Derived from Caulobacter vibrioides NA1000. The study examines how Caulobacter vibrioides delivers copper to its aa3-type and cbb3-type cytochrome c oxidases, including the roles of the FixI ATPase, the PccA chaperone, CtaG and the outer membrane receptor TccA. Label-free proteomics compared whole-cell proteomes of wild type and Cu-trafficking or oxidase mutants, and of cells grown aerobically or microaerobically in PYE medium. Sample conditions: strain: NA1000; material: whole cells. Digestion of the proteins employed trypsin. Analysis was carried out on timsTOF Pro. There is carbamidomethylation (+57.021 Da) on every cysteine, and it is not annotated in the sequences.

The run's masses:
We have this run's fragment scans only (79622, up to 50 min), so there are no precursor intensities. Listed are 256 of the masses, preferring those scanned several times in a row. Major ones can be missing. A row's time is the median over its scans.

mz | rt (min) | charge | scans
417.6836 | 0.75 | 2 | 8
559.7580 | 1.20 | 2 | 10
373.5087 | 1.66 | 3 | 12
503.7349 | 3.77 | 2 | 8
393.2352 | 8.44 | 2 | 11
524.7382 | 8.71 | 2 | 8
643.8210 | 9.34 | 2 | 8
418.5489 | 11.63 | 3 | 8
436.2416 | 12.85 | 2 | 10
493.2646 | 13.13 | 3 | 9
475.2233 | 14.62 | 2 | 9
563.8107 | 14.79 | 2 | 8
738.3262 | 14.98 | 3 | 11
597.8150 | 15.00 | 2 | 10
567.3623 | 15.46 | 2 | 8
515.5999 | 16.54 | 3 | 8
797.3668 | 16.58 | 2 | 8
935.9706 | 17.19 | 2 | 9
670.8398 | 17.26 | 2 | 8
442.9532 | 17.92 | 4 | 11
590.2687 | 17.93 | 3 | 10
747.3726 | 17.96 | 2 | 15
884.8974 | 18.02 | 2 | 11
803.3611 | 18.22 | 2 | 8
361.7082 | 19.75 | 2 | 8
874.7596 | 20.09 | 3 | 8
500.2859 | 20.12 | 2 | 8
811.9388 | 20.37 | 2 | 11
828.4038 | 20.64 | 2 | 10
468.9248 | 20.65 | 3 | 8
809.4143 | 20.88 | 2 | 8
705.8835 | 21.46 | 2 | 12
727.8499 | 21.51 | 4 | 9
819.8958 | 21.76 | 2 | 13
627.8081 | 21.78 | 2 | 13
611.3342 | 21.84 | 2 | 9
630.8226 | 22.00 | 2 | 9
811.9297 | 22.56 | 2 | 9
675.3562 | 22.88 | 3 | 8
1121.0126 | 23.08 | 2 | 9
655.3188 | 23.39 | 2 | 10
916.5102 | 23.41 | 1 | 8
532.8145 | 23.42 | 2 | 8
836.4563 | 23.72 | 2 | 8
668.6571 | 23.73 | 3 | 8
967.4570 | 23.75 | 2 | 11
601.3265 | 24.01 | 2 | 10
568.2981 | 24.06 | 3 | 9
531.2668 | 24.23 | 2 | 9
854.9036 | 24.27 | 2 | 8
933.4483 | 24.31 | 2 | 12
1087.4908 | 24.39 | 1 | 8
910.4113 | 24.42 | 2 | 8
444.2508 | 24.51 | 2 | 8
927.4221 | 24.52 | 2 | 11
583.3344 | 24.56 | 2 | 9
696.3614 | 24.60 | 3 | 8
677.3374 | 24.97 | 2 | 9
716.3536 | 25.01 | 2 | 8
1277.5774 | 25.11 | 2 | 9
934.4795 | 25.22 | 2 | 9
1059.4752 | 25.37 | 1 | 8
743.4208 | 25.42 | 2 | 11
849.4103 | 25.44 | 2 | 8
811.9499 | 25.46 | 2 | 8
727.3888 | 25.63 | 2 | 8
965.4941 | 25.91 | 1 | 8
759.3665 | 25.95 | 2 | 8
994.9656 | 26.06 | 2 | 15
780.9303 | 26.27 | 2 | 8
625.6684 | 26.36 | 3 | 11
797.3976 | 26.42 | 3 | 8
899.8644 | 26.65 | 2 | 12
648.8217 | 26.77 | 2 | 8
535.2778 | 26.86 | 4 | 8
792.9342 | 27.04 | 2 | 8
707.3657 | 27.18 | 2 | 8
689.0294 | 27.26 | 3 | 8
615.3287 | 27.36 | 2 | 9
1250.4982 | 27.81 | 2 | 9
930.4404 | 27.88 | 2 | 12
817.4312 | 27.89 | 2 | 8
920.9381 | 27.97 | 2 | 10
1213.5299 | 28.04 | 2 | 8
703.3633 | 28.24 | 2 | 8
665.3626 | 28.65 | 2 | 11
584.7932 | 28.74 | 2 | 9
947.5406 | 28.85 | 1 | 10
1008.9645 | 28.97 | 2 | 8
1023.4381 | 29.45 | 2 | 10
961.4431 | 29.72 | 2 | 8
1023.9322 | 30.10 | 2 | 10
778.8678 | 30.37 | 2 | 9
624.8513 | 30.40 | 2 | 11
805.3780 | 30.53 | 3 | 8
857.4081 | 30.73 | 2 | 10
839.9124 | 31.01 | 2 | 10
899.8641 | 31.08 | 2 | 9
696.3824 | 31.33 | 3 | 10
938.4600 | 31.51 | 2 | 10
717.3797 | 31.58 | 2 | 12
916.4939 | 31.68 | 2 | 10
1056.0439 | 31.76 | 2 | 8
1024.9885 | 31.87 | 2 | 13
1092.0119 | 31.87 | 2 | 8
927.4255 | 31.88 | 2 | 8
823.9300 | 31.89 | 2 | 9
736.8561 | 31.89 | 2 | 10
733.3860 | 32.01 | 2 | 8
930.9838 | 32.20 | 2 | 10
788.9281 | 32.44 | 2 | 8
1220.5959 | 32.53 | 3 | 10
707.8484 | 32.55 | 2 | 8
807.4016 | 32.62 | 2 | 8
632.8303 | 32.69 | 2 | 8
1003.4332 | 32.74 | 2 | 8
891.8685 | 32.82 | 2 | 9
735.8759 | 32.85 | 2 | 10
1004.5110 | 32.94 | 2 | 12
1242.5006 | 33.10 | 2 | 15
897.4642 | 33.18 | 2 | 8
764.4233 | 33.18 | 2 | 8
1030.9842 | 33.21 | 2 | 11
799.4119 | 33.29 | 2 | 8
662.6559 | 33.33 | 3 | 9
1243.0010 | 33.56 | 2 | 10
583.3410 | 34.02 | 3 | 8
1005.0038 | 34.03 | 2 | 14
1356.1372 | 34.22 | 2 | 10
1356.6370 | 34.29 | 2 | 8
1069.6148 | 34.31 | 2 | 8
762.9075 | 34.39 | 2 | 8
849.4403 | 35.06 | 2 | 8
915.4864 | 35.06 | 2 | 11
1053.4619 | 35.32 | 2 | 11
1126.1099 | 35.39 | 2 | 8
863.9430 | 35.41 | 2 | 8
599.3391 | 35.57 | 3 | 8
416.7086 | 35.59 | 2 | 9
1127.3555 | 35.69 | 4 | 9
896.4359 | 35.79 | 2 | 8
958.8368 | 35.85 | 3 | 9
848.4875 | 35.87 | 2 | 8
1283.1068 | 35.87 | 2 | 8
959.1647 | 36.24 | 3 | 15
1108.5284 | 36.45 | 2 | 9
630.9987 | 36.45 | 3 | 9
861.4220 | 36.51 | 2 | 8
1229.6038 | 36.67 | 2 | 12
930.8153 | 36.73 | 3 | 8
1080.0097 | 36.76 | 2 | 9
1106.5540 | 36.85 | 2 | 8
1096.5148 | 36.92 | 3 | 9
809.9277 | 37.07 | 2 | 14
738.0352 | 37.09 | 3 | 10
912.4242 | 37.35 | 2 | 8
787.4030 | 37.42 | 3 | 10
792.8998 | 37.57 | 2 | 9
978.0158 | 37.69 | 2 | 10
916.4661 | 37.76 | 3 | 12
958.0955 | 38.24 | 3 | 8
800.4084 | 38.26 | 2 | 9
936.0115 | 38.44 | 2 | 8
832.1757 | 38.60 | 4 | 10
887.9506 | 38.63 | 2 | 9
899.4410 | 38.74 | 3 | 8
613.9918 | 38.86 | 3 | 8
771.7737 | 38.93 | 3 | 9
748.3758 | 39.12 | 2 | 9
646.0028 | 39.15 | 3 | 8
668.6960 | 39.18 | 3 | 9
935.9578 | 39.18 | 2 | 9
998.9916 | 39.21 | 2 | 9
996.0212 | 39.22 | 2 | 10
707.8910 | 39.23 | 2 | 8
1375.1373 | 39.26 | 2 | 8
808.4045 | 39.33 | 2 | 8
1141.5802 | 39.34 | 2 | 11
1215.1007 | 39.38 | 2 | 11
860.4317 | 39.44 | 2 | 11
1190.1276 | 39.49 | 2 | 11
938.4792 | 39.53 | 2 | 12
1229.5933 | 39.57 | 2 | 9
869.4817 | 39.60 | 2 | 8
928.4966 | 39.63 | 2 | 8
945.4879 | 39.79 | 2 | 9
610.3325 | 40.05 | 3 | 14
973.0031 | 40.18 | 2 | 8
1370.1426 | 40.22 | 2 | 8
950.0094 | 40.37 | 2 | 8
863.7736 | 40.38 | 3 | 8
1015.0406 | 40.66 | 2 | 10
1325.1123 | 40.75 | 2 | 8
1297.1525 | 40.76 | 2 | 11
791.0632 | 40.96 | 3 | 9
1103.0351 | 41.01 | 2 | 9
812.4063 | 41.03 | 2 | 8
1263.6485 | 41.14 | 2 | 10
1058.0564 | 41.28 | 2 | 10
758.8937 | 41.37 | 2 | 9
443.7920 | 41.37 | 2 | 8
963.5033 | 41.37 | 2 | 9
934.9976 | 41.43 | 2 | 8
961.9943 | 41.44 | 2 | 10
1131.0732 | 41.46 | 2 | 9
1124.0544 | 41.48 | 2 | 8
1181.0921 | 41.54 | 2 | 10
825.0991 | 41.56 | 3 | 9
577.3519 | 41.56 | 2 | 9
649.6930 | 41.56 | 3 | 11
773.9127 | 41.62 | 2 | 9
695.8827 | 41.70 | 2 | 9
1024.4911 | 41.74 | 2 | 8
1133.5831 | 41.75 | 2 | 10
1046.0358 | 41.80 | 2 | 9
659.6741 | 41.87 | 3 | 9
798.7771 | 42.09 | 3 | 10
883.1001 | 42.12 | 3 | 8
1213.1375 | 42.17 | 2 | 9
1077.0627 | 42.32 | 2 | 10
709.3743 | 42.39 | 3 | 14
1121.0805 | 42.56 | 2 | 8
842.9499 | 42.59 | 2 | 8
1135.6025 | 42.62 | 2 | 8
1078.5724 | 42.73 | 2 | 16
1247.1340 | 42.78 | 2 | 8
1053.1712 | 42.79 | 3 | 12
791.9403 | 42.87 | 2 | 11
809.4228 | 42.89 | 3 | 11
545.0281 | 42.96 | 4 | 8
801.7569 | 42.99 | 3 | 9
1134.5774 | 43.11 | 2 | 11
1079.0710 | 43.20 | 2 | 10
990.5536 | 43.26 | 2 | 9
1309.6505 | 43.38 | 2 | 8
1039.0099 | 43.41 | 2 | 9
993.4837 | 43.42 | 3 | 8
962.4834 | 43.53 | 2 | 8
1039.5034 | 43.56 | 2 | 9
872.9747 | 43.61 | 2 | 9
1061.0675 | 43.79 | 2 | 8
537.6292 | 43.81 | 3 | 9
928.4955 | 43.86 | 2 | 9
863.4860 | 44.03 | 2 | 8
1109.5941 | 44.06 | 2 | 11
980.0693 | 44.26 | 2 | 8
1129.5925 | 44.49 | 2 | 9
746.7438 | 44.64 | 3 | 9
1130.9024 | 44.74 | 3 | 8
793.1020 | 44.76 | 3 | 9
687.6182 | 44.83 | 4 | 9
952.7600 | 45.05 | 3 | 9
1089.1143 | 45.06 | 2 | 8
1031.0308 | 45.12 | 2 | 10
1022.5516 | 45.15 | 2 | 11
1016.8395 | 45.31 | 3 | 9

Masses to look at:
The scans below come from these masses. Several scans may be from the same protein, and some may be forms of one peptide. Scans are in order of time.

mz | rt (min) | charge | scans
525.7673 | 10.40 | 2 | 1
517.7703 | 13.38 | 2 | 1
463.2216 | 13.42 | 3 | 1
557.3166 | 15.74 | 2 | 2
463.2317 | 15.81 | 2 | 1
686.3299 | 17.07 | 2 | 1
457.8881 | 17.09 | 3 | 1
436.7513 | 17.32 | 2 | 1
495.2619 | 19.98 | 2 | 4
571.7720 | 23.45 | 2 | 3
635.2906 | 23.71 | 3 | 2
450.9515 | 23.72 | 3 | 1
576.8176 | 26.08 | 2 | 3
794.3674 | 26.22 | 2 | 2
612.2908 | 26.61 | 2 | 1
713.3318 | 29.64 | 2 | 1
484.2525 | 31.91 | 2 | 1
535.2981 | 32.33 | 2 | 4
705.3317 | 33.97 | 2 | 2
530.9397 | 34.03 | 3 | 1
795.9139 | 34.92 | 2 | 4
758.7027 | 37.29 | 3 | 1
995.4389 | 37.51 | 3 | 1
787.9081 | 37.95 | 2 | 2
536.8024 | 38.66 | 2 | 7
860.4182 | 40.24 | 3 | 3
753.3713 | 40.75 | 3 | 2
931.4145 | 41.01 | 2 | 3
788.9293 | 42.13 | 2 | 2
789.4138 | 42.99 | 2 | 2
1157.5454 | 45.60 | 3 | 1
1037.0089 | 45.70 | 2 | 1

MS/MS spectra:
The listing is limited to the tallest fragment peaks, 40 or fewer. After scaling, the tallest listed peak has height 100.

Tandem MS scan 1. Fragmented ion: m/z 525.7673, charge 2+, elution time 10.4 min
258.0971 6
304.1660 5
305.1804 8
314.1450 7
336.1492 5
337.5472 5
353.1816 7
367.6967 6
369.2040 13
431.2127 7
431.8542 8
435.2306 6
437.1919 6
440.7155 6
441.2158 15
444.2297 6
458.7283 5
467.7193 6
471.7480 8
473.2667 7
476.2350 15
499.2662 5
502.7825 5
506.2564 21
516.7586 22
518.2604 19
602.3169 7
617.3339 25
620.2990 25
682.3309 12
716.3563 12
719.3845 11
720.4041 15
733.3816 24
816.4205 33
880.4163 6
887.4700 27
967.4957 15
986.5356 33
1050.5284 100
Peak labels: 506.2564 -> y4, 620.2990 -> y5 +N, 733.3816 -> y6 +L, 880.4163 -> y7 +M(ox), 440.7155 -> y7²⁺, 476.2350 -> y8²⁺ +A, 682.3309 -> b6, 716.3563 -> y6-NH3, 816.4205 -> y7-CH4SO, 444.2297 -> y8-CH4SO²⁺, 467.7193 -> y8-NH3²⁺, 516.7586 -> parent-H2O²⁺, 1050.5284 -> parent
Proposed sequence: VAM(ox)LNHHGR (confidence 0.99)
From: Anthranilate synthase component 1 (trpE, A0A0H3C9J6)

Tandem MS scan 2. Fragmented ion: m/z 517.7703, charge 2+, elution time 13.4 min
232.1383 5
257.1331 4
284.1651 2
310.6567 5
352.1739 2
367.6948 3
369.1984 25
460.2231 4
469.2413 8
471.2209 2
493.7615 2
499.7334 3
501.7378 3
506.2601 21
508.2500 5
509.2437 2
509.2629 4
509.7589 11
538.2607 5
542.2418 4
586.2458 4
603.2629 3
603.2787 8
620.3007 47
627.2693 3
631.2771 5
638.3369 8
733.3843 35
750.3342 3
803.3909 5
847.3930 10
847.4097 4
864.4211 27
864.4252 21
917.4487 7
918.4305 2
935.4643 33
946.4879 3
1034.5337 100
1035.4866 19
Compared with scan 1, the neutral mass is about 15.99 Da lighter. Shared peaks include that scan's y4, y5 and y6. Shifted by that mass: scan 1's y7 to 864.4252.
Peak labels: 232.1383 -> y2 +GR, 369.1984 -> y3 +H, 506.2601 -> y4 +H, 620.3007 -> y5 +N, 310.6567 -> y5²⁺, 733.3843 -> y6 +L, 864.4252 -> y7 +M, 935.4643 -> y8 +A, 803.3909 -> b7, 352.1739 -> y3-NH3, 603.2787 -> y5-NH3, 847.3930 -> y7-NH3, 918.4305 -> y8-NH3, 509.2629 -> parent-NH3²⁺, 1034.5337 -> parent
Proposed sequence: VAMLNHHGR (confidence 0.99)
From: Anthranilate synthase component 1 (trpE, A0A0H3C9J6)

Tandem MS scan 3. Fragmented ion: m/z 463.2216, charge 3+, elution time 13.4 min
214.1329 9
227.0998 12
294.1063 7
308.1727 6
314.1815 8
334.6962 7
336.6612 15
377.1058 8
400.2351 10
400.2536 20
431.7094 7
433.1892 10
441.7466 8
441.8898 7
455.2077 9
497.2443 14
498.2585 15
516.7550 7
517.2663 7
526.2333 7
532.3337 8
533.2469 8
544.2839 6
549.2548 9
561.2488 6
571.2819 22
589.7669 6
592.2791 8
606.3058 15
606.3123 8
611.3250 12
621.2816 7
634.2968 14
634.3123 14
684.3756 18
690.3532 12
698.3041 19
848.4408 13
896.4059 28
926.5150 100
Peak labels: 690.3532 -> y6, 214.1329 -> b2 +GR, 561.2488 -> b5 +EM(ox)A, 698.3041 -> b6 +H, 621.2816 -> b11²⁺, 634.3123 -> b6-CH4SO, 441.8898 -> parent-CH4SO³⁺
Proposed sequence: GREM(ox)AHPELGM(ox)K (confidence 0.90)
From: Translation initiation factor IF-3 (infC, B8H312)

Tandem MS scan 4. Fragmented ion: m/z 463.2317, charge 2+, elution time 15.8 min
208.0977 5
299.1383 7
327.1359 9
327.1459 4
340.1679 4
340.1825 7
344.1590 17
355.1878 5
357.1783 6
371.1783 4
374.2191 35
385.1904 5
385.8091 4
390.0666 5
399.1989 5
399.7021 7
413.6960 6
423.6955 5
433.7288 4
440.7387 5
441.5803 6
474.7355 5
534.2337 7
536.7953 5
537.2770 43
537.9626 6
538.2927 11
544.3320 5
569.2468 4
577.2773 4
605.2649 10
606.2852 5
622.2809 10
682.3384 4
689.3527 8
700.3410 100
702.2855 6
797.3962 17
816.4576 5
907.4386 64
Peak labels: 374.2191 -> y3 +AQR, 537.2770 -> y4 +Y, 700.3410 -> y5 +Y, 797.3962 -> y6 +P, 399.1989 -> y6²⁺, 371.1783 -> b3-H2O, 534.2337 -> b4-H2O, 605.2649 -> b5-H2O, 299.1383 -> internal-YY-CO, 327.1359 -> internal-YY
Proposed sequence: QPYYAQR (confidence 0.99)
From: WecE-family cell wall biogenesis enzyme (CCNA_00234, A0A0H3C5G4)

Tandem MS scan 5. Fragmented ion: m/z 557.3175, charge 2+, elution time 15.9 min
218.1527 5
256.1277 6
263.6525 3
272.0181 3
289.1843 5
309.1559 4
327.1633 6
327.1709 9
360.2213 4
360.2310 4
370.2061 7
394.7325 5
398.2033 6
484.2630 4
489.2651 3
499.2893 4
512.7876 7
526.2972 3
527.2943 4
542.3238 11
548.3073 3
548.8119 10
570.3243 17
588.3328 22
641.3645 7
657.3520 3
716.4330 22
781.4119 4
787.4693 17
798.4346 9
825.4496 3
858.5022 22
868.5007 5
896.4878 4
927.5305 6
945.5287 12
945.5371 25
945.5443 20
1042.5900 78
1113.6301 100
Peak labels: 218.1527 -> y2 +AK, 289.1843 -> y3 +A, 360.2213 -> y4 +A, 489.2651 -> y5 +E, 588.3328 -> y6 +V, 716.4330 -> y7 +K, 787.4693 -> y8 +A, 858.5022 -> y9 +A, 945.5371 -> y10 +S, 1042.5900 -> y11 +P, 256.1277 -> b3 +APS, 327.1633 -> b4 +A, 398.2033 -> b5 +A, 526.2972 -> b6 +K, 263.6525 -> b6²⁺, 825.4496 -> b9 +VEA, 896.4878 -> b10 +A, 484.2630 -> b11²⁺ +A, 570.3243 -> y6-H2O, 927.5305 -> y10-H2O, 512.7876 -> y11-H2O²⁺, 309.1559 -> b4-H2O, 370.2061 -> a5, 548.3073 -> parent-H2O²⁺, 548.8119 -> parent-NH3²⁺, 1113.6301 -> parent
Proposed sequence: APSAAKVEAAAK (confidence 0.99)
From: N-acyl-L-amino acid amidohydrolase (CCNA_02540, A0A0H3C9C6)

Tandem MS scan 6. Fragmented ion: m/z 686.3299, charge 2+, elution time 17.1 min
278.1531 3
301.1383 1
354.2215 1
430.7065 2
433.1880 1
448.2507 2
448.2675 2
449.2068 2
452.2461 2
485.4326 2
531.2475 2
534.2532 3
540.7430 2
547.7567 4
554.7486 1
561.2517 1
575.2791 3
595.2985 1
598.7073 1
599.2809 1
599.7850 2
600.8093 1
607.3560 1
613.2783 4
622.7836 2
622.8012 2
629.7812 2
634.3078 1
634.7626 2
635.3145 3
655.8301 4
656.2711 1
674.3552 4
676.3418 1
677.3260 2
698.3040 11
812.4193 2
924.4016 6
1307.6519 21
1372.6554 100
Against scan 3, this peptide measures about 16.00 Da lighter. The peaks in common include scan 3's b5 and b6. Shifted by that mass, divided by the ion's charge: that scan's b11²⁺ to 613.2783, y6 to 674.3552.
Peak labels: 278.1531 -> y2 +MK, 674.3552 -> y6, 561.2517 -> b5, 698.3040 -> b6 +H, 924.4016 -> b8 +PE, 547.7567 -> b10²⁺ +LG, 613.2783 -> b11²⁺ +M, 634.3078 -> b6-CH4SO, 677.3260 -> parent-H2O²⁺
Proposed sequence: GREM(ox)AHPELGMK (confidence 0.90)
From: Translation initiation factor IF-3 (infC, B8H312)

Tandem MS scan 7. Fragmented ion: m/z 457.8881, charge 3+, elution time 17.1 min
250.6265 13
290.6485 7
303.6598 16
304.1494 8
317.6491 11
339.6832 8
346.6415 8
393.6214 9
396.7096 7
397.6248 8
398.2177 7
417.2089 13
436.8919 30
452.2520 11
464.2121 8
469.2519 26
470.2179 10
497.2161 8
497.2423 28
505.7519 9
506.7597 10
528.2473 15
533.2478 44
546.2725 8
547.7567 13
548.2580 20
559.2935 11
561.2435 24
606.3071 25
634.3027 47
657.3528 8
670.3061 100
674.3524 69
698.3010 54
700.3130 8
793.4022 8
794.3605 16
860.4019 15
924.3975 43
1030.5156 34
Same neutral mass as scan 6, in a different charge state and at about the same time. Shared peaks include scan 6's b5, b6, b8, b10²⁺ and y6.
Peak labels: 674.3524 -> y6, 561.2435 -> b5, 698.3010 -> b6 +H, 924.3975 -> b8 +PE, 547.7567 -> b10²⁺ +LG, 559.2935 -> y5-H2O, 793.4022 -> y7-H2O, 497.2423 -> b5-CH4SO, 634.3027 -> b6-CH4SO, 860.4019 -> b8-CH4SO, 533.2478 -> a5, 670.3061 -> a6, 528.2473 -> internal-PELGM
Proposed sequence: GREM(ox)AHPELGMK (confidence 0.90)
From: Translation initiation factor IF-3 (infC, B8H312)

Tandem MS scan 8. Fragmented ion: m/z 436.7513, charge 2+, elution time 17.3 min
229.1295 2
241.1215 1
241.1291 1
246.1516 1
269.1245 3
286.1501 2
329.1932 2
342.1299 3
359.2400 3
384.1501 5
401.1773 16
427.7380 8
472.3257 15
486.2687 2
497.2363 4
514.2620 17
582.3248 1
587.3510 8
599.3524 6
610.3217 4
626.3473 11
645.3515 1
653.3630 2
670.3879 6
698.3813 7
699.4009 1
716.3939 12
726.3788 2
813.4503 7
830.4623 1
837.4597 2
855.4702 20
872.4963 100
Peak labels: 359.2400 -> y3 +IAR, 472.3257 -> y4 +L, 587.3510 -> y5 +D, 716.3939 -> y6 +E, 286.1501 -> b2 +RE, 401.1773 -> b3 +D, 514.2620 -> b4 +L, 698.3813 -> b6 +IA, 229.1295 -> y2-NH3, 269.1245 -> b2-NH3, 384.1501 -> b3-NH3, 497.2363 -> b4-NH3, 610.3217 -> b5-NH3, 486.2687 -> a4, 670.3879 -> a6, 872.4963 -> parent
Proposed sequence: REDLIAR (confidence 0.99)
From: N-acyl-L-amino acid amidohydrolase (CCNA_02540, A0A0H3C9C6)

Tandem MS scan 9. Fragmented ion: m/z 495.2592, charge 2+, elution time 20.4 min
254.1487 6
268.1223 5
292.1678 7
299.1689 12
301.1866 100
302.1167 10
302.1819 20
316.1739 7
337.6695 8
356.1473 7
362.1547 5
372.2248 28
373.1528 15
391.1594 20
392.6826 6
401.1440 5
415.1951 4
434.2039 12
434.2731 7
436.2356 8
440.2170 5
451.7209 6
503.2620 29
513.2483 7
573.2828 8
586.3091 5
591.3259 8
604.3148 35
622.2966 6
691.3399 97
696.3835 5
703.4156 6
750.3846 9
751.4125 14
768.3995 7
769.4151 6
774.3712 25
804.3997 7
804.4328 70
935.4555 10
Peak labels: 301.1866 -> y3 +PGK, 372.2248 -> y4 +A, 503.2620 -> y5 +M, 604.3148 -> y6 +T, 691.3399 -> y7 +S, 804.4328 -> y8 +L, 299.1689 -> b3 +GQL, 586.3091 -> y6-H2O
Proposed sequence: GQLSTMAPGK (confidence 0.99)
From: Methyl-accepting chemotaxis protein (CCNA_00543, A0A0H3C4X3)

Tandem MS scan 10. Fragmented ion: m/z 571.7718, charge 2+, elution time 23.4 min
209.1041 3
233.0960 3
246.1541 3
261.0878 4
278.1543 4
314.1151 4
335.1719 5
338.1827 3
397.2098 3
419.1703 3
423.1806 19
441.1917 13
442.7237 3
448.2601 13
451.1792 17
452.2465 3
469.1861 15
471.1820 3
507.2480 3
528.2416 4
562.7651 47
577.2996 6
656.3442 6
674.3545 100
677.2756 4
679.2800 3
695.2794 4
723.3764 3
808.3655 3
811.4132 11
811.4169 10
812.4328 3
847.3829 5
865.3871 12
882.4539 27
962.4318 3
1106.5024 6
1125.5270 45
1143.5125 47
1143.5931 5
Against scan 7, the neutral mass is about 229.11 Da lighter. Shared peaks include that scan's y6. Moved by the same mass: scan 7's b6 to 469.1861 (b4 here), b8 to 695.2794 (b6 here).
Peak labels: 278.1543 -> y2 +MK, 335.1719 -> y3 +G, 448.2601 -> y4 +L, 577.2996 -> y5 +E, 674.3545 -> y6 +P, 811.4132 -> y7 +H, 882.4539 -> y8 +A, 507.2480 -> y9²⁺ +M, 261.0878 -> b2 +EM, 469.1861 -> b4 +AH, 695.2794 -> b6 +PE, 808.3655 -> b7 +L, 865.3871 -> b8 +G, 656.3442 -> y6-H2O, 397.2098 -> y7-H2O²⁺, 314.1151 -> b3-H2O, 451.1792 -> b4-H2O, 677.2756 -> b6-H2O, 847.3829 -> b8-H2O, 233.0960 -> a2, 441.1917 -> a4, 562.7651 -> parent-H2O²⁺, 209.1041 -> internal-AH
Proposed sequence: EMAHPELGMK (confidence 0.99)
From: Translation initiation factor IF-3 (infC, B8H312)

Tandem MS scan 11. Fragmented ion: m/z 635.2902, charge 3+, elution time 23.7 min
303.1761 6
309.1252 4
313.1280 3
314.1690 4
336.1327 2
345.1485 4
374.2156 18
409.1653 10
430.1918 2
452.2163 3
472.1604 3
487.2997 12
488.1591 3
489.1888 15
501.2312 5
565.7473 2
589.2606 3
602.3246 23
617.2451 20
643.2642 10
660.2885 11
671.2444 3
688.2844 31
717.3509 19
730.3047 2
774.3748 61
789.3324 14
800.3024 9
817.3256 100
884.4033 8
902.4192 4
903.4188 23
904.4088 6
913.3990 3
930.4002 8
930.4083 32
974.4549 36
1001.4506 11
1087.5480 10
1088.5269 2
Peak labels: 303.1761 -> y3 +AGR, 374.2156 -> y4 +A, 487.2997 -> y5 +I, 602.3246 -> y6 +D, 717.3509 -> y7 +D, 774.3748 -> y8 +G, 903.4188 -> y9 +E, 452.2163 -> y9²⁺, 974.4549 -> y10 +A, 1087.5480 -> y11 +I, 489.1888 -> b4, 617.2451 -> b5 +Q, 309.1252 -> b5²⁺, 688.2844 -> b6 +A, 817.3256 -> b7 +E, 409.1653 -> b7²⁺, 930.4083 -> b8 +I, 1001.4506 -> b9 +A, 501.2312 -> b9²⁺, 565.7473 -> b10²⁺ +E, 472.1604 -> b4-NH3, 336.1327 -> b6-NH3²⁺, 800.3024 -> b7-NH3, 913.3990 -> b8-NH3, 643.2642 -> b12-NH3²⁺, 660.2885 -> a6, 789.3324 -> a7, 902.4192 -> a8, 314.1690 -> internal-AEI
Proposed sequence: CRGDQAEIAEGDDIAAGR (confidence 0.99)
From: Anthranilate synthase component 1 (trpE, A0A0H3C9J6)

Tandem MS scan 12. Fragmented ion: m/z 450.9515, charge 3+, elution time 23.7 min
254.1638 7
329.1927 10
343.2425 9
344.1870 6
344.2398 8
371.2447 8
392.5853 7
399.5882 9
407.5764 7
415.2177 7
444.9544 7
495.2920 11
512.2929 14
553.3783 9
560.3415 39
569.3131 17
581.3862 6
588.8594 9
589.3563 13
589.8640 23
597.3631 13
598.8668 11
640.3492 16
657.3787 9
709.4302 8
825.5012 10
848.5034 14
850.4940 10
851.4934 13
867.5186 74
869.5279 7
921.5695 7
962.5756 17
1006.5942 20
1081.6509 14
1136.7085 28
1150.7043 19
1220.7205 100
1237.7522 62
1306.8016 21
Peak labels: 657.3787 -> y6, 329.1927 -> y6²⁺, 867.5186 -> y8 +PI, 1136.7085 -> y10 +IR, 1237.7522 -> y11 +T, 581.3862 -> b5, 588.8594 -> b11²⁺, 254.1638 -> y2-H2O, 512.2929 -> y4-NH3, 569.3131 -> y5-NH3, 640.3492 -> y6-NH3, 850.4940 -> y8-NH3, 1006.5942 -> y9-NH3, 560.3415 -> y10-NH3²⁺, 1220.7205 -> y11-NH3, 444.9544 -> parent-H2O³⁺, 589.3563 -> b11²⁺ 13C
Proposed sequence: ITIRPIAGTRPR (confidence 0.99)
From: Anthranilate synthase component 1 (trpE, A0A0H3C9J6)

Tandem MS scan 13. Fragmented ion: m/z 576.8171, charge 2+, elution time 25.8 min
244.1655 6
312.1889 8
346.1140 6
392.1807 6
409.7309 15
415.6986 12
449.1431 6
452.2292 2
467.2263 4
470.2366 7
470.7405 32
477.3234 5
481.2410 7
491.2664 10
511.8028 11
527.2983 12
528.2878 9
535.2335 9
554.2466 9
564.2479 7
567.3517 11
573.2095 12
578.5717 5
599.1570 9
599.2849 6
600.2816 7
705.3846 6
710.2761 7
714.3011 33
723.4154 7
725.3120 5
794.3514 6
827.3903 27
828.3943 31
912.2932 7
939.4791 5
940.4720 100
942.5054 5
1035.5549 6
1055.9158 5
Peak labels: 470.2366 -> y4, 599.2849 -> y5 +Q(deam), 714.3011 -> y6 +D, 827.3903 -> y7 +I, 940.4720 -> y8 +L, 470.7405 -> y8²⁺, 452.2292 -> y4-H2O, 1035.5549 -> y9-H2O
Proposed sequence: VLLIDQ(deam)HGEK (confidence 0.98)
From: Translation initiation factor IF-3 (infC, B8H312)

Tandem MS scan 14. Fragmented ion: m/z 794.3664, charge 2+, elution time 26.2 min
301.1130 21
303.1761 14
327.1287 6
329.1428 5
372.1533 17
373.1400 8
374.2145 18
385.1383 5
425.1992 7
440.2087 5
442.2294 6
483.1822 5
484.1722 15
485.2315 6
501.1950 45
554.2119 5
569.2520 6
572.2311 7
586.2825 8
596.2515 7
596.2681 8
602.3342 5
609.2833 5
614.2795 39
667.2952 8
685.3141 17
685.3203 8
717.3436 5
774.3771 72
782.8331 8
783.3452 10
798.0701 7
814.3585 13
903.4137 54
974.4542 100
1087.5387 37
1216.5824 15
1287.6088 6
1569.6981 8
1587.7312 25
Compared with scan 11, the neutral mass is about 316.13 Da lighter. The peaks in common include that scan's y3, y4, y6, y7, y8, y9, y10 and y11. Shifted by that mass: scan 11's b5 to 301.1130 (b3 here), b6 to 372.1533 (b4 here), b7 to 501.1950 (b5 here), b8 to 614.2795 (b6 here), b9 to 685.3141 (b7 here).
Peak labels: 303.1761 -> y3 +AGR, 374.2145 -> y4 +A, 602.3342 -> y6 +DI, 717.3436 -> y7 +D, 774.3771 -> y8 +G, 903.4137 -> y9 +E, 974.4542 -> y10 +A, 1087.5387 -> y11 +I, 1216.5824 -> y12 +E, 1287.6088 -> y13 +A, 301.1130 -> b3 +GDQ, 372.1533 -> b4 +A, 501.1950 -> b5 +E, 614.2795 -> b6 +I, 685.3141 -> b7 +A, 814.3585 -> b8 +E, 483.1822 -> b5-H2O, 484.1722 -> b5-NH3, 596.2681 -> b6-H2O, 667.2952 -> b7-H2O, 586.2825 -> a6, 1587.7312 -> parent, 329.1428 -> internal-QAE, 442.2294 -> internal-QAEI
Proposed sequence: GDQAEIAEGDDIAAGR (confidence 0.99)
From: Anthranilate synthase component 1 (trpE, A0A0H3C9J6)

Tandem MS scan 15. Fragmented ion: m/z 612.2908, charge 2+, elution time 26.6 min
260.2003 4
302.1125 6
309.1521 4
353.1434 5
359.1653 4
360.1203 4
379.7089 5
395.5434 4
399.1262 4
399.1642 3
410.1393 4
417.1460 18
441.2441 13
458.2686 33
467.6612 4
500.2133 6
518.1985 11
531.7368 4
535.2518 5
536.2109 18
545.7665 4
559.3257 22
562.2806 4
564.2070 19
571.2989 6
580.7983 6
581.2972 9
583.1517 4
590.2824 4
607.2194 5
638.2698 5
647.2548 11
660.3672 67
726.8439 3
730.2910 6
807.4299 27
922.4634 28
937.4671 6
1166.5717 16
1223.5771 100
Peak labels: 458.2686 -> y4, 559.3257 -> y5 +T, 660.3672 -> y6 +T, 807.4299 -> y7 +F, 922.4634 -> y8 +D, 535.2518 -> y9²⁺ +M(ox), 1166.5717 -> y10 +P, 302.1125 -> b3 +GPM(ox), 417.1460 -> b4 +D, 564.2070 -> b5 +F, 441.2441 -> y4-NH3, 353.1434 -> b4-CH4SO, 399.1262 -> b4-H2O, 500.2133 -> b5-CH4SO, 647.2548 -> b6-H2O, 1223.5771 -> parent, 360.1203 -> internal-PM(ox)D, 410.1393 -> internal-M(ox)DF
Proposed sequence: GPM(ox)DFTTPVSR (confidence 0.99)
From: Anthranilate synthase component 1 (trpE, A0A0H3C9J6)

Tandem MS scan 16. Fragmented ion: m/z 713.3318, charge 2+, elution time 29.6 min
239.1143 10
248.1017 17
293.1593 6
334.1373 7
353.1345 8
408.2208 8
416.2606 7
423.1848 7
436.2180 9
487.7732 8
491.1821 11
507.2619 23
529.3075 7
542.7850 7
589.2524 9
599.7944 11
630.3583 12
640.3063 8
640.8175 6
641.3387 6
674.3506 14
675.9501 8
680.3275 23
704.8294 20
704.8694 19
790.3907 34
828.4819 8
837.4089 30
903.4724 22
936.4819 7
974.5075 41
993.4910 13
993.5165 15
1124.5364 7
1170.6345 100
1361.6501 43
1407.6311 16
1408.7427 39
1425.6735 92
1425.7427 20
Peak labels: 416.2606 -> y3 +QIR, 674.3506 -> y5 +EE, 837.4089 -> y6 +Y, 936.4819 -> y7 +V, 993.4910 -> y8 +G, 1124.5364 -> y9 +M, 589.2524 -> b6, 704.8294 -> parent-NH3²⁺
Proposed sequence: M(ox)PGMGVYEEQIR (confidence 0.80); alternatively MPGM(ox)GVYEEQIR (confidence 0.05)
From: Methyl-accepting chemotaxis protein (CCNA_00543, A0A0H3C4X3)
Further peaks fit a co-eluting peptide: QQPVALCTPGVTR/2 at m/z 713.88, with 529.3075 -> y5, 630.3583 -> y6, 790.3907 -> y7, 903.4724 -> y8, 974.5075 -> y9, 1170.6345 -> y11

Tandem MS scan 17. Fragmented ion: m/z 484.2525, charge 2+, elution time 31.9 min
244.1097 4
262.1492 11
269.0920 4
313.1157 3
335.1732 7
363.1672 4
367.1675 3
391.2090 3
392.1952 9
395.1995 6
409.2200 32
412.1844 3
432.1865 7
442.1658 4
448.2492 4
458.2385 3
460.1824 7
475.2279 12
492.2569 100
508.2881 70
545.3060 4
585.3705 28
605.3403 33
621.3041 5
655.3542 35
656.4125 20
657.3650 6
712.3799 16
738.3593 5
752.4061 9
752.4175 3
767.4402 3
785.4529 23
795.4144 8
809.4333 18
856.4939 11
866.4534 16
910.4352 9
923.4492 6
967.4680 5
Peak labels: 395.1995 -> y3 +YGR, 492.2569 -> y4 +P, 605.3403 -> y5 +L, 752.4061 -> y6 +F, 809.4333 -> y7 +G, 866.4534 -> y8 +G, 363.1672 -> b4, 475.2279 -> y4-NH3, 458.2385 -> b5-H2O, 335.1732 -> a4
Proposed sequence: TGGFLPYGR (confidence 0.99)
From: WecE-family cell wall biogenesis enzyme (CCNA_00234, A0A0H3C5G4)

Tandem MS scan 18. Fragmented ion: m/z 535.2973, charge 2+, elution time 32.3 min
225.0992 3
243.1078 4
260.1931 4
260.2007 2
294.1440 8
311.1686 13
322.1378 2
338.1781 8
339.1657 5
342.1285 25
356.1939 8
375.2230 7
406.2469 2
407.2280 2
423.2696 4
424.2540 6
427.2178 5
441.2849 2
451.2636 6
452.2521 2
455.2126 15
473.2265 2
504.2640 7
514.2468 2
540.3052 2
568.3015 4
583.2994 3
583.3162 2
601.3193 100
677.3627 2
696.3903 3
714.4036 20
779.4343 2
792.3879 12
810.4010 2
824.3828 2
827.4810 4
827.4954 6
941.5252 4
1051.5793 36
Peak labels: 260.1931 -> y2 +LK, 375.2230 -> y3 +D, 504.2640 -> y4 +E, 601.3193 -> y5 +P, 714.4036 -> y6 +I, 827.4810 -> y7 +I, 941.5252 -> y8 +N, 243.1078 -> b2 +QN, 356.1939 -> b3 +I, 810.4010 -> b7, 583.3162 -> y5-H2O, 696.3903 -> y6-H2O, 225.0992 -> b2-H2O, 338.1781 -> b3-H2O, 339.1657 -> b3-NH3, 451.2636 -> b4-H2O, 452.2521 -> b4-NH3, 677.3627 -> b6-H2O, 792.3879 -> b7-H2O, 342.1285 -> internal-PED, 455.2126 -> internal-IPED
Proposed sequence: QNIIPEDLK (confidence 0.99)
From: N-acyl-L-amino acid amidohydrolase (CCNA_02540, A0A0H3C9C6)

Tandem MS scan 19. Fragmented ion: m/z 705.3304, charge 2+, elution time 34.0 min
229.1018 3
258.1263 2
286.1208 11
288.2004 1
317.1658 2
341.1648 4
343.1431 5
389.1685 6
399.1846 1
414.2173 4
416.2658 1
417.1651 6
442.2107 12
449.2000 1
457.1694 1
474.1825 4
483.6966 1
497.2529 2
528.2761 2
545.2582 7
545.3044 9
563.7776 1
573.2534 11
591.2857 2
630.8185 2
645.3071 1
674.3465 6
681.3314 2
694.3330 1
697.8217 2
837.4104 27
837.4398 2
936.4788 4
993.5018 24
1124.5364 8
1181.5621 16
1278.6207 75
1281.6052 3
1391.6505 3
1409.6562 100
Peak labels: 288.2004 -> y2 +IR, 416.2658 -> y3 +Q, 545.3044 -> y4 +E, 674.3465 -> y5 +E, 837.4104 -> y6 +Y, 936.4788 -> y7 +V, 993.5018 -> y8 +G, 497.2529 -> y8²⁺, 1124.5364 -> y9 +M, 1181.5621 -> y10 +G, 591.2857 -> y10²⁺, 1278.6207 -> y11 +P, 229.1018 -> b2 +MP, 286.1208 -> b3 +G, 417.1651 -> b4 +M, 474.1825 -> b5 +G, 573.2534 -> b6 +V, 528.2761 -> y4-NH3, 258.1263 -> a3, 389.1685 -> a4, 545.2582 -> a6, 1409.6562 -> parent, 343.1431 -> internal-PGMG, 442.2107 -> internal-PGMGV, 449.2000 -> internal-GVYE
Proposed sequence: MPGMGVYEEQIR (confidence 0.99)
From: Methyl-accepting chemotaxis protein (CCNA_00543, A0A0H3C4X3)

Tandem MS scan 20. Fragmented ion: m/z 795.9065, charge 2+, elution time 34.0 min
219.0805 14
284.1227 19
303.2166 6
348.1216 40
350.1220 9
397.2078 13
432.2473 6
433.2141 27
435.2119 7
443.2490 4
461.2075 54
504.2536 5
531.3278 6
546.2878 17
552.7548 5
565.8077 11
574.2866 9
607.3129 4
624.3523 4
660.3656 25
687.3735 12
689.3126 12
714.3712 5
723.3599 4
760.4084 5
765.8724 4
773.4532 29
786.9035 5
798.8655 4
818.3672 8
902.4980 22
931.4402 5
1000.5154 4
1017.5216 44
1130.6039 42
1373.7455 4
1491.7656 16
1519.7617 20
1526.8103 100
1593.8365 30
Peak labels: 303.2166 -> y2 +KR, 531.3278 -> y4 +VE, 660.3656 -> y5 +E, 773.4532 -> y6 +L, 902.4980 -> y7 +E, 1017.5216 -> y8 +D, 1130.6039 -> y9 +I, 565.8077 -> y9²⁺, 1519.7617 -> y12 +M(ox)EI, 219.0805 -> b2 +AM(ox), 348.1216 -> b3 +E, 461.2075 -> b4 +I, 574.2866 -> b5 +I, 689.3126 -> b6 +D, 818.3672 -> b7 +E, 931.4402 -> b8 +L, 284.1227 -> b3-CH4SO, 397.2078 -> b4-CH4SO, 433.2141 -> a4, 786.9035 -> parent-H2O²⁺
Proposed sequence: AM(ox)EIIDELEVEKR (confidence 0.99)
From: Anthranilate synthase component 1 (trpE, A0A0H3C9J6)

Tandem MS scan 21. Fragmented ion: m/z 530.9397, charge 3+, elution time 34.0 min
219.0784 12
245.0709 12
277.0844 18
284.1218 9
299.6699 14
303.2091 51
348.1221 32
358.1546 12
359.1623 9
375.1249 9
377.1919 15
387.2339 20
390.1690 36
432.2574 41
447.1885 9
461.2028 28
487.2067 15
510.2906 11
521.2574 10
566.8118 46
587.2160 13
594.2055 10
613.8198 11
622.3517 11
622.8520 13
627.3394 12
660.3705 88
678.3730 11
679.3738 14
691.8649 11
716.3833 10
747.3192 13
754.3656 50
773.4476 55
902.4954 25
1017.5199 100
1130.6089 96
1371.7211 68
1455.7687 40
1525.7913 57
The same neutral mass as scan 20, at another charge and at about the same time. Shared peaks include that scan's b3, b4, y2, y5, y6, y7, y8 and y9.
Peak labels: 303.2091 -> y2 +KR, 432.2574 -> y3 +E, 660.3705 -> y5 +EV, 773.4476 -> y6 +L, 387.2339 -> y6²⁺, 902.4954 -> y7 +E, 1017.5199 -> y8 +D, 1130.6089 -> y9 +I, 622.3517 -> y10²⁺ +I, 219.0784 -> b2 +AM(ox), 348.1221 -> b3 +E, 461.2028 -> b4 +I, 1455.7687 -> y12-CH4SO, 284.1218 -> b3-CH4SO, 510.2906 -> b5-CH4SO, 754.3656 -> b7-CH4SO, 277.0844 -> internal-M(ox)E, 390.1690 -> internal-M(ox)EI, 487.2067 -> internal-DELE, 622.8520 -> y10²⁺ 13C
Proposed sequence: AM(ox)EIIDELEVEKR (confidence 0.99)
From: Anthranilate synthase component 1 (trpE, A0A0H3C9J6)

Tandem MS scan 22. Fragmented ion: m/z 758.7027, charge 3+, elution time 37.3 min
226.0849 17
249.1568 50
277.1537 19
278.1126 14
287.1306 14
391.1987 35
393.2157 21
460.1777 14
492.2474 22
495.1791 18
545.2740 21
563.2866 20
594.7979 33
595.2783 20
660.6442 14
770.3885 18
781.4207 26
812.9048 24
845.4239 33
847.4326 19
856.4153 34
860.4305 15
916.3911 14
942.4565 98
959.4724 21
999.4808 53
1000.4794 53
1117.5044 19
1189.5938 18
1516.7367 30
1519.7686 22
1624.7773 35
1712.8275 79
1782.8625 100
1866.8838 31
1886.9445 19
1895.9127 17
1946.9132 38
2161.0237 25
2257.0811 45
Peak labels: 393.2157 -> y3 +M(ox)VK, 595.2783 -> y5 +SD, 845.4239 -> y7 +HL, 594.7979 -> y10²⁺ +TLE, 1624.7773 -> y14, 812.9048 -> y14²⁺, 856.4153 -> y15²⁺ +S, 1782.8625 -> y16 +A, 942.4565 -> y17²⁺ +T, 999.4808 -> y18²⁺ +N, 2161.0237 -> y19 +Y, 277.1537 -> b2 +LY, 391.1987 -> b3 +N, 492.2474 -> b4 +T, 563.2866 -> b5 +A, 781.4207 -> y7-CH4SO, 1519.7686 -> y13-H2O, 1866.8838 -> y17-NH3, 545.2740 -> b5-H2O, 249.1568 -> a2, 278.1126 -> internal-YN
Proposed sequence: LYNTASSSYVTLEHLSDM(ox)VK (confidence 0.99)
From: Methyl-accepting chemotaxis protein (CCNA_00543, A0A0H3C4X3)

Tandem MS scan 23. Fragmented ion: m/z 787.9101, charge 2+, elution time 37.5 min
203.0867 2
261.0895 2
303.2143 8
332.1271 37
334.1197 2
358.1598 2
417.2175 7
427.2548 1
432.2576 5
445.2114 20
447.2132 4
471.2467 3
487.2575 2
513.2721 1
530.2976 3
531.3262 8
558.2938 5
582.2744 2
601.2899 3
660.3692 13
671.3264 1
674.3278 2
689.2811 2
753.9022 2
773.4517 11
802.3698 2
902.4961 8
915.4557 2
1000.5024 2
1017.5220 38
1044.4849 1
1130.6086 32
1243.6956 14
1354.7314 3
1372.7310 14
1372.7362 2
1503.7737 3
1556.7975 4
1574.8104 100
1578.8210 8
Compared with scan 21, the neutral mass is about 15.99 Da lighter. The peaks in common include scan 21's y2, y3, y5, y6, y7, y8 and y9. Shifted by that mass: that scan's b2 to 203.0867, b3 to 332.1271, b4 to 445.2114.
Peak labels: 303.2143 -> y2 +KR, 432.2576 -> y3 +E, 531.3262 -> y4 +V, 660.3692 -> y5 +E, 773.4517 -> y6 +L, 902.4961 -> y7 +E, 1017.5220 -> y8 +D, 1130.6086 -> y9 +I, 1243.6956 -> y10 +I, 1372.7310 -> y11 +E, 1503.7737 -> y12 +M, 203.0867 -> b2 +AM, 332.1271 -> b3 +E, 445.2114 -> b4 +I, 558.2938 -> b5 +I, 802.3698 -> b7 +DE, 915.4557 -> b8 +L, 1044.4849 -> b9 +E, 1000.5024 -> y8-NH3, 1354.7314 -> y11-H2O, 417.2175 -> a4, 530.2976 -> a5, 1574.8104 -> parent, 261.0895 -> internal-ME, 358.1598 -> internal-IDE, 471.2467 -> internal-EIID, 487.2575 -> internal-MEII
Proposed sequence: AMEIIDELEVEKR (confidence 0.99)
From: Anthranilate synthase component 1 (trpE, A0A0H3C9J6)

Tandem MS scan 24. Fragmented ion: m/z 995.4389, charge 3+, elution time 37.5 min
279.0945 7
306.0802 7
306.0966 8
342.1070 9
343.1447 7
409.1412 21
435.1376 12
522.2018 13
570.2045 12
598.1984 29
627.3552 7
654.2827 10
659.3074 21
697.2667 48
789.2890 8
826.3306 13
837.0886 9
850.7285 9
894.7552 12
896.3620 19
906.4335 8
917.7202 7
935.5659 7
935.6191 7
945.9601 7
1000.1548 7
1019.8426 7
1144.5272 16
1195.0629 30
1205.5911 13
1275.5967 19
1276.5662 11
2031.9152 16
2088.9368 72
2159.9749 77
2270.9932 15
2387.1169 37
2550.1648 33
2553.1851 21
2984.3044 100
Peak labels: 627.3552 -> y5, 659.3074 -> y11²⁺, 2031.9152 -> y19, 2088.9368 -> y20 +G, 2159.9749 -> y21 +A, 1144.5272 -> y22²⁺ +Q, 2387.1169 -> y23 +V, 2550.1648 -> y24 +Y, 1275.5967 -> y24²⁺, 435.1376 -> b4, 598.1984 -> b5 +Y, 697.2667 -> b6 +V, 896.3620 -> b8 +QA, 2270.9932 -> y22-NH3, 570.2045 -> a5, 2984.3044 -> parent
Proposed sequence: DGMMYVQAGGGIVADSDPDAEYDETLHK (confidence 0.90)
From: Anthranilate synthase component 1 (trpE, A0A0H3C9J6)

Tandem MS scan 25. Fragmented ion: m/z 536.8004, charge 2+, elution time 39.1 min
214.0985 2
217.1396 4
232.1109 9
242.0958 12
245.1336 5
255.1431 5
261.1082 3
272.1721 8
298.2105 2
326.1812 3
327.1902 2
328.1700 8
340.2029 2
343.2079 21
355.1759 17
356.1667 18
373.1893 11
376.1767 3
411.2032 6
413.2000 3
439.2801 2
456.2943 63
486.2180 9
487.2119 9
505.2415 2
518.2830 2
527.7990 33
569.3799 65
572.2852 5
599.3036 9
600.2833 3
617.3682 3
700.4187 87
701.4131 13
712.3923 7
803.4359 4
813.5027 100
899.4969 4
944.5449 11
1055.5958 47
Peak labels: 272.1721 -> y2 +PR, 343.2079 -> y3 +A, 456.2943 -> y4 +L, 569.3799 -> y5 +I, 700.4187 -> y6 +M, 813.5027 -> y7 +I, 944.5449 -> y8 +M, 373.1893 -> b3 +QMI, 255.1431 -> y2-NH3, 326.1812 -> y3-NH3, 242.0958 -> b2-H2O, 355.1759 -> b3-H2O, 356.1667 -> b3-NH3, 486.2180 -> b4-H2O, 599.3036 -> b5-H2O, 600.2833 -> b5-NH3, 712.3923 -> b6-H2O, 232.1109 -> a2, 527.7990 -> parent-H2O²⁺, 245.1336 -> internal-MI, 298.2105 -> internal-ILA
Proposed sequence: QMIMILAPR (confidence 0.90)
From: Translation initiation factor IF-3 (infC, B8H312)

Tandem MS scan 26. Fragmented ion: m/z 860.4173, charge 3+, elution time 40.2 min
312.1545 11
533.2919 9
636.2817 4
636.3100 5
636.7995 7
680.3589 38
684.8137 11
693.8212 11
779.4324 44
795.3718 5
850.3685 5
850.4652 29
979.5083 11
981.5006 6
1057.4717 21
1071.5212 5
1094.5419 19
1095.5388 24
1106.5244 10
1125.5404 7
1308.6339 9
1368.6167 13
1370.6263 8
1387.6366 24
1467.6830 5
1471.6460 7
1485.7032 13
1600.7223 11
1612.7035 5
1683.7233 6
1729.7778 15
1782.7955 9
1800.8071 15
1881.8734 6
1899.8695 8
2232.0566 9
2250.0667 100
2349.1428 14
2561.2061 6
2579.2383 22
Peak labels: 533.2919 -> y5, 680.3589 -> y6 +F, 779.4324 -> y7 +V, 850.4652 -> y8 +A, 979.5083 -> y9 +E, 1094.5419 -> y10 +D, 1308.6339 -> y12 +DV, 2250.0667 -> y20, 1125.5404 -> y20²⁺, 2349.1428 -> y21 +V, 636.3100 -> b11²⁺, 693.8212 -> b12²⁺ +D, 1485.7032 -> b13 +V, 1600.7223 -> b14 +D, 1729.7778 -> b15 +E, 1800.8071 -> b16 +A, 1899.8695 -> b17 +V, 2232.0566 -> y20-H2O, 312.1545 -> b3-H2O, 1106.5244 -> b10-H2O, 1368.6167 -> b12-H2O, 684.8137 -> b12-H2O²⁺, 1467.6830 -> b13-H2O, 1782.7955 -> b16-H2O, 1881.8734 -> b17-H2O, 2579.2383 -> parent, 1095.5388 -> y10 13C
Proposed sequence: ETVPVNHSPYFDVDEAVFETGVK (confidence 0.90)
From: N-acyl-L-amino acid amidohydrolase (CCNA_02540, A0A0H3C9C6)

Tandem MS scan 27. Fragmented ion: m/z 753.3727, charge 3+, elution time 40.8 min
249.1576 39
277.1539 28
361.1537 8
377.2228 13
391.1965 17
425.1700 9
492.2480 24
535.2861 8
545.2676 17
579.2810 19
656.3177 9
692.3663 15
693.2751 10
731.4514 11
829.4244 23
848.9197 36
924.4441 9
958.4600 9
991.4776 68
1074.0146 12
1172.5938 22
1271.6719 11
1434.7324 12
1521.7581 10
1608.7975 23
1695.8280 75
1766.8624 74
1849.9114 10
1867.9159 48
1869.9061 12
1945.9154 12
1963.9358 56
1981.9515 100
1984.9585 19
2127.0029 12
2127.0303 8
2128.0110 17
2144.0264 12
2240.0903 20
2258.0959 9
Compared with scan 22, this peptide measures about 15.99 Da lighter. Recurring here: that scan's b2, b3 and b4. Shifted by that mass, divided by the ion's charge: that scan's y3 to 377.2228, y5 to 579.2810, y7 to 829.4244, y14 to 1608.7975, y18²⁺ to 991.4776.
Peak labels: 377.2228 -> y3 +MVK, 579.2810 -> y5 +SD, 692.3663 -> y6 +L, 829.4244 -> y7 +H, 958.4600 -> y8 +E, 1172.5938 -> y10 +TL, 1271.6719 -> y11 +V, 1434.7324 -> y12 +Y, 1521.7581 -> y13 +S, 1608.7975 -> y14 +S, 1695.8280 -> y15 +S, 1867.9159 -> y17 +TA, 1981.9515 -> y18 +N, 991.4776 -> y18²⁺, 277.1539 -> b2 +LY, 391.1965 -> b3 +N, 492.2480 -> b4 +T, 1766.8624 -> b16, 1849.9114 -> y17-H2O, 1963.9358 -> y18-H2O, 2127.0029 -> y19-H2O, 2128.0110 -> y19-NH3, 545.2676 -> b5-H2O, 249.1576 -> a2, 2258.0959 -> parent, 425.1700 -> internal-SSSY
Proposed sequence: LYNTASSSYVTLEHLSDMVK (confidence 0.99)
From: Methyl-accepting chemotaxis protein (CCNA_00543, A0A0H3C4X3)

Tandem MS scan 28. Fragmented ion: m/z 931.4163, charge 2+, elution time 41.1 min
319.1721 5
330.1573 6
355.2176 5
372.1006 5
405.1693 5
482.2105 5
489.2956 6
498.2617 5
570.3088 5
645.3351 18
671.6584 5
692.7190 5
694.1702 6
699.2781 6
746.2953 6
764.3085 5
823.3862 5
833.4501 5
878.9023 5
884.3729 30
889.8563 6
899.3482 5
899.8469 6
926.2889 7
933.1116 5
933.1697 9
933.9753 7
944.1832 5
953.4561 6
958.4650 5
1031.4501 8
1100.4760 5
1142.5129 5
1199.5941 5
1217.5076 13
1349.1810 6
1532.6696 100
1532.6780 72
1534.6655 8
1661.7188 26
Peak labels: 319.1721 -> y3 +SGR, 884.3729 -> y8, 1031.4501 -> y9 +F, 1217.5076 -> y11 +DA, 1532.6696 -> y14 +PAF, 1661.7188 -> y15 +E, 498.2617 -> b5, 645.3351 -> b6 +F, 878.9023 -> y16-H2O²⁺
Proposed sequence: SLEPAFDAFSEAYDSGR (confidence 0.90)
From: Anthranilate synthase component 1 (trpE, A0A0H3C9J6)

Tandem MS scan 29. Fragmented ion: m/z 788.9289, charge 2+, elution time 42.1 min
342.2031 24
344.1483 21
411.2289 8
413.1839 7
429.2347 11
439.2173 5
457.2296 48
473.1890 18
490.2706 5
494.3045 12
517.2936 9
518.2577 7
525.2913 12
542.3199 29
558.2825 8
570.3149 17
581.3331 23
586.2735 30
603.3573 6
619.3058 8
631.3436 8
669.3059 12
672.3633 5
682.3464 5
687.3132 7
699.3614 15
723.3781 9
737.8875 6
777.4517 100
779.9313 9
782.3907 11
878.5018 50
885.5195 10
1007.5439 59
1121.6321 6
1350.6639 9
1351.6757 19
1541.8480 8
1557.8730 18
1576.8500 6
Peak labels: 494.3045 -> y4, 581.3331 -> y5 +S, 777.4517 -> y7 +PV, 878.5018 -> y8 +T, 1007.5439 -> y9 +E, 342.2031 -> b3 +LID, 457.2296 -> b4 +D, 570.3149 -> b5 +L, 699.3614 -> b6 +E, 723.3781 -> y13-H2O²⁺, 439.2173 -> b4-H2O, 782.3907 -> b7-H2O, 429.2347 -> a4, 542.3199 -> a5, 779.9313 -> parent-H2O²⁺, 1576.8500 -> parent, 344.1483 -> internal-IDD, 473.1890 -> internal-DDLE, 631.3436 -> internal-PVSAYL
Proposed sequence: LIDDLETPVSAYLK (confidence 0.99)
From: Anthranilate synthase component 1 (trpE, A0A0H3C9J6)

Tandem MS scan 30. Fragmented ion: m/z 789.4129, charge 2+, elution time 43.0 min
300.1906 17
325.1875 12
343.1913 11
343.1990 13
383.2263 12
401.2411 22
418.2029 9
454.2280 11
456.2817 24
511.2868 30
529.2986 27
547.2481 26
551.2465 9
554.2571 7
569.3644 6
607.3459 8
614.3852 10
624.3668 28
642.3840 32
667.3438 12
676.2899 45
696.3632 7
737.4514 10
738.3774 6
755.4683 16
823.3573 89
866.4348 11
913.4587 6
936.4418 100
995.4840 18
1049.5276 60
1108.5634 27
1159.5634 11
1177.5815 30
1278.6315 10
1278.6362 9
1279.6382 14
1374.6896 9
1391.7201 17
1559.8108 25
Peak labels: 418.2029 -> y3 +ENR, 547.2481 -> y4 +E, 676.2899 -> y5 +E, 823.3573 -> y6 +F, 936.4418 -> y7 +I, 1049.5276 -> y8 +I, 1177.5815 -> y9 +Q, 1278.6315 -> y10 +T, 1391.7201 -> y11 +L, 696.3632 -> y11²⁺, 300.1906 -> b3 +SVL, 401.2411 -> b4 +T, 529.2986 -> b5 +Q, 642.3840 -> b6 +I, 755.4683 -> b7 +I, 1159.5634 -> y9-H2O, 1374.6896 -> y11-NH3, 383.2263 -> b4-H2O, 511.2868 -> b5-H2O, 624.3668 -> b6-H2O, 737.4514 -> b7-H2O, 614.3852 -> a6, 325.1875 -> internal-LTQ-H2O, 343.1990 -> internal-LTQ, 456.2817 -> internal-LTQI, 1279.6382 -> y10 13C
Proposed sequence: SVLTQIIFEEENR (confidence 0.99)
From: Methyl-accepting chemotaxis protein (CCNA_00543, A0A0H3C4X3)
Further peaks fit a co-eluting peptide: ADVSVLEQALESYR/2 at m/z 790.41, with 554.2571 -> y4, 667.3438 -> y5, 738.3774 -> y6, 866.4348 -> y7, 913.4587 -> b9, 995.4840 -> y8, 1108.5634 -> y9

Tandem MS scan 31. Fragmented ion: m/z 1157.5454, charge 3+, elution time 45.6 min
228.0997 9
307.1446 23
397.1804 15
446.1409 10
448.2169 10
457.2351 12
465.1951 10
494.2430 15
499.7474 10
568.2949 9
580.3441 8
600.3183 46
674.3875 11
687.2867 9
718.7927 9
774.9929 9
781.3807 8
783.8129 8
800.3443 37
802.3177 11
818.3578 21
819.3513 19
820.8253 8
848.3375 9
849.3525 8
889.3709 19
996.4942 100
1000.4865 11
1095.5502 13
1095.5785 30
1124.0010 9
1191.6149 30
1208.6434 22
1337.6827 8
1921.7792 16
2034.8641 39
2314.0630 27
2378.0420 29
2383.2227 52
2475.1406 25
Peak labels: 307.1446 -> y2 +CK, 600.3183 -> y5 +PPV, 996.4942 -> y9, 1095.5502 -> y10 +V, 1208.6434 -> y11 +I, 1337.6827 -> y12 +E, 889.3709 -> b9, 1921.7792 -> b19, 2034.8641 -> b20 +L, 2475.1406 -> b24, 1191.6149 -> y11-NH3, 397.1804 -> internal-PNAN
Proposed sequence: QGEM(ox)PTASAM(ox)EAAEEAGLDLVEIVPNANPPVCK (confidence 0.90)
From: Translation initiation factor IF-3 (infC, B8H312)

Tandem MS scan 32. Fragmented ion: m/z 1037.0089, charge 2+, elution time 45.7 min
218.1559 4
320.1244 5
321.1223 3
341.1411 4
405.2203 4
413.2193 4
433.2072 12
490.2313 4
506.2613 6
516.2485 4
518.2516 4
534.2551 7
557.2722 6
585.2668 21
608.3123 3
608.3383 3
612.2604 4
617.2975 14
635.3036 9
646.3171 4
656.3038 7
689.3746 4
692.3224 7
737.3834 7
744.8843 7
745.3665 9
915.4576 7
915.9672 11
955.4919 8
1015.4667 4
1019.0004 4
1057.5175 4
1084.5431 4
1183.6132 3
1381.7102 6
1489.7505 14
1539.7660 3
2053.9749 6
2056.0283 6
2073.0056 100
Peak labels: 608.3383 -> y6, 737.3834 -> y7 +E, 955.4919 -> y9 +AF, 1084.5431 -> y10 +E, 1183.6132 -> y11 +V, 1381.7102 -> y13 +PT, 1539.7660 -> y15 +TG, 320.1244 -> b3 +GDF, 433.2072 -> b4 +L, 534.2551 -> b5 +T, 635.3036 -> b6 +T, 692.3224 -> b7 +G, 516.2485 -> b5-H2O, 617.2975 -> b6-H2O, 506.2613 -> a5, 2073.0056 -> parent
Proposed sequence: GDFLTTGPTVEAFETAFAAK (confidence 0.99)
From: WecE-family cell wall biogenesis enzyme (CCNA_00234, A0A0H3C5G4)

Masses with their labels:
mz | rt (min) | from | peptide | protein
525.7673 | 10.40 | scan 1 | VAM(ox)LNHHGR | trpE
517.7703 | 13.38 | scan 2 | VAMLNHHGR | trpE
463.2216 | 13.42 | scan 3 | GREM(ox)AHPELGM(ox)K | infC
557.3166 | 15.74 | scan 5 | APSAAKVEAAAK | N-acyl-L-amino acid amidohydrolase (A0A0H3C9C6)
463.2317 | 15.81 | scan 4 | QPYYAQR | WecE-family cell wall biogenesis enzyme (A0A0H3C5G4)
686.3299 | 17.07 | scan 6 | GREM(ox)AHPELGMK | infC
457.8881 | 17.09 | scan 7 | GREM(ox)AHPELGMK | infC
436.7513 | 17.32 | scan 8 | REDLIAR | N-acyl-L-amino acid amidohydrolase (A0A0H3C9C6)
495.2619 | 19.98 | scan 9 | GQLSTMAPGK | Methyl-accepting chemotaxis protein (A0A0H3C4X3)
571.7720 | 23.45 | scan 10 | EMAHPELGMK | infC
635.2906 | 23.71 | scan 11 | CRGDQAEIAEGDDIAAGR | trpE
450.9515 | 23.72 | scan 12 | ITIRPIAGTRPR | trpE
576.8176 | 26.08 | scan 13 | VLLIDQ(deam)HGEK | infC
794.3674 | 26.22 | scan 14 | GDQAEIAEGDDIAAGR | trpE
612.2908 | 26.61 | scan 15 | GPM(ox)DFTTPVSR | trpE
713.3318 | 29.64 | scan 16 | M(ox)PGMGVYEEQIR (site uncertain) | Methyl-accepting chemotaxis protein (A0A0H3C4X3)
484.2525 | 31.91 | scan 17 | TGGFLPYGR | WecE-family cell wall biogenesis enzyme (A0A0H3C5G4)
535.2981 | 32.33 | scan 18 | QNIIPEDLK | N-acyl-L-amino acid amidohydrolase (A0A0H3C9C6)
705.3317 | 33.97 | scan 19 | MPGMGVYEEQIR | Methyl-accepting chemotaxis protein (A0A0H3C4X3)
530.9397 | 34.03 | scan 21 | AM(ox)EIIDELEVEKR | trpE
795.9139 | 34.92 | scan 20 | AM(ox)EIIDELEVEKR | trpE
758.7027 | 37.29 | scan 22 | LYNTASSSYVTLEHLSDM(ox)VK | Methyl-accepting chemotaxis protein (A0A0H3C4X3)
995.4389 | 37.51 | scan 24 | DGMMYVQAGGGIVADSDPDAEYDETLHK | trpE
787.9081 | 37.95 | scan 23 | AMEIIDELEVEKR | trpE
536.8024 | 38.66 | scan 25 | QMIMILAPR | infC
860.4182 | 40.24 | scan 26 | ETVPVNHSPYFDVDEAVFETGVK | N-acyl-L-amino acid amidohydrolase (A0A0H3C9C6)
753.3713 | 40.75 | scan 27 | LYNTASSSYVTLEHLSDMVK | Methyl-accepting chemotaxis protein (A0A0H3C4X3)
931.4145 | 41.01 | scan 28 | SLEPAFDAFSEAYDSGR | trpE
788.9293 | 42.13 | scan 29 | LIDDLETPVSAYLK | trpE
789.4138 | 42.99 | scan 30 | SVLTQIIFEEENR | Methyl-accepting chemotaxis protein (A0A0H3C4X3)
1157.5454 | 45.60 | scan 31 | QGEM(ox)PTASAM(ox)EAAEEAGLDLVEIVPNANPPVCK | infC
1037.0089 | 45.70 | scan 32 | GDFLTTGPTVEAFETAFAAK | WecE-family cell wall biogenesis enzyme (A0A0H3C5G4)

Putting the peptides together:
- Scans 1, 2, 11, 12, 14, 15, 20, 21, 23, 24, 28 and 29: 9 peptides of Anthranilate synthase component 1 (trpE, A0A0H3C9J6). These scans cover residues 2-18, 26-39, 75-92, 218-228, 306-317, 355-363, 429-441 and 471-498 of its 513 residues.
- Scans 3, 6, 7, 10, 13, 25 and 31: 5 peptides of Translation initiation factor IF-3 (infC, B8H312). These scans cover residues 21-63, 129-140 and 165-173 of its 173 residues.
- Scans 4, 17 and 32: 3 peptides of WecE-family cell wall biogenesis enzyme (CCNA_00234, A0A0H3C5G4). These scans cover residues 2-10, 27-46 and 338-344 of its 386 residues.
- Scans 5, 8, 18 and 26: 4 peptides of N-acyl-L-amino acid amidohydrolase (CCNA_02540, A0A0H3C9C6). These scans cover residues 23-34, 284-292, 305-311 and 397-419 of its 432 residues.
- Scans 9, 16, 19, 22, 27 and 30: 4 peptides of Methyl-accepting chemotaxis protein (CCNA_00543, A0A0H3C4X3). These scans cover residues 32-51, 70-82 and 129-150 of its 216 residues.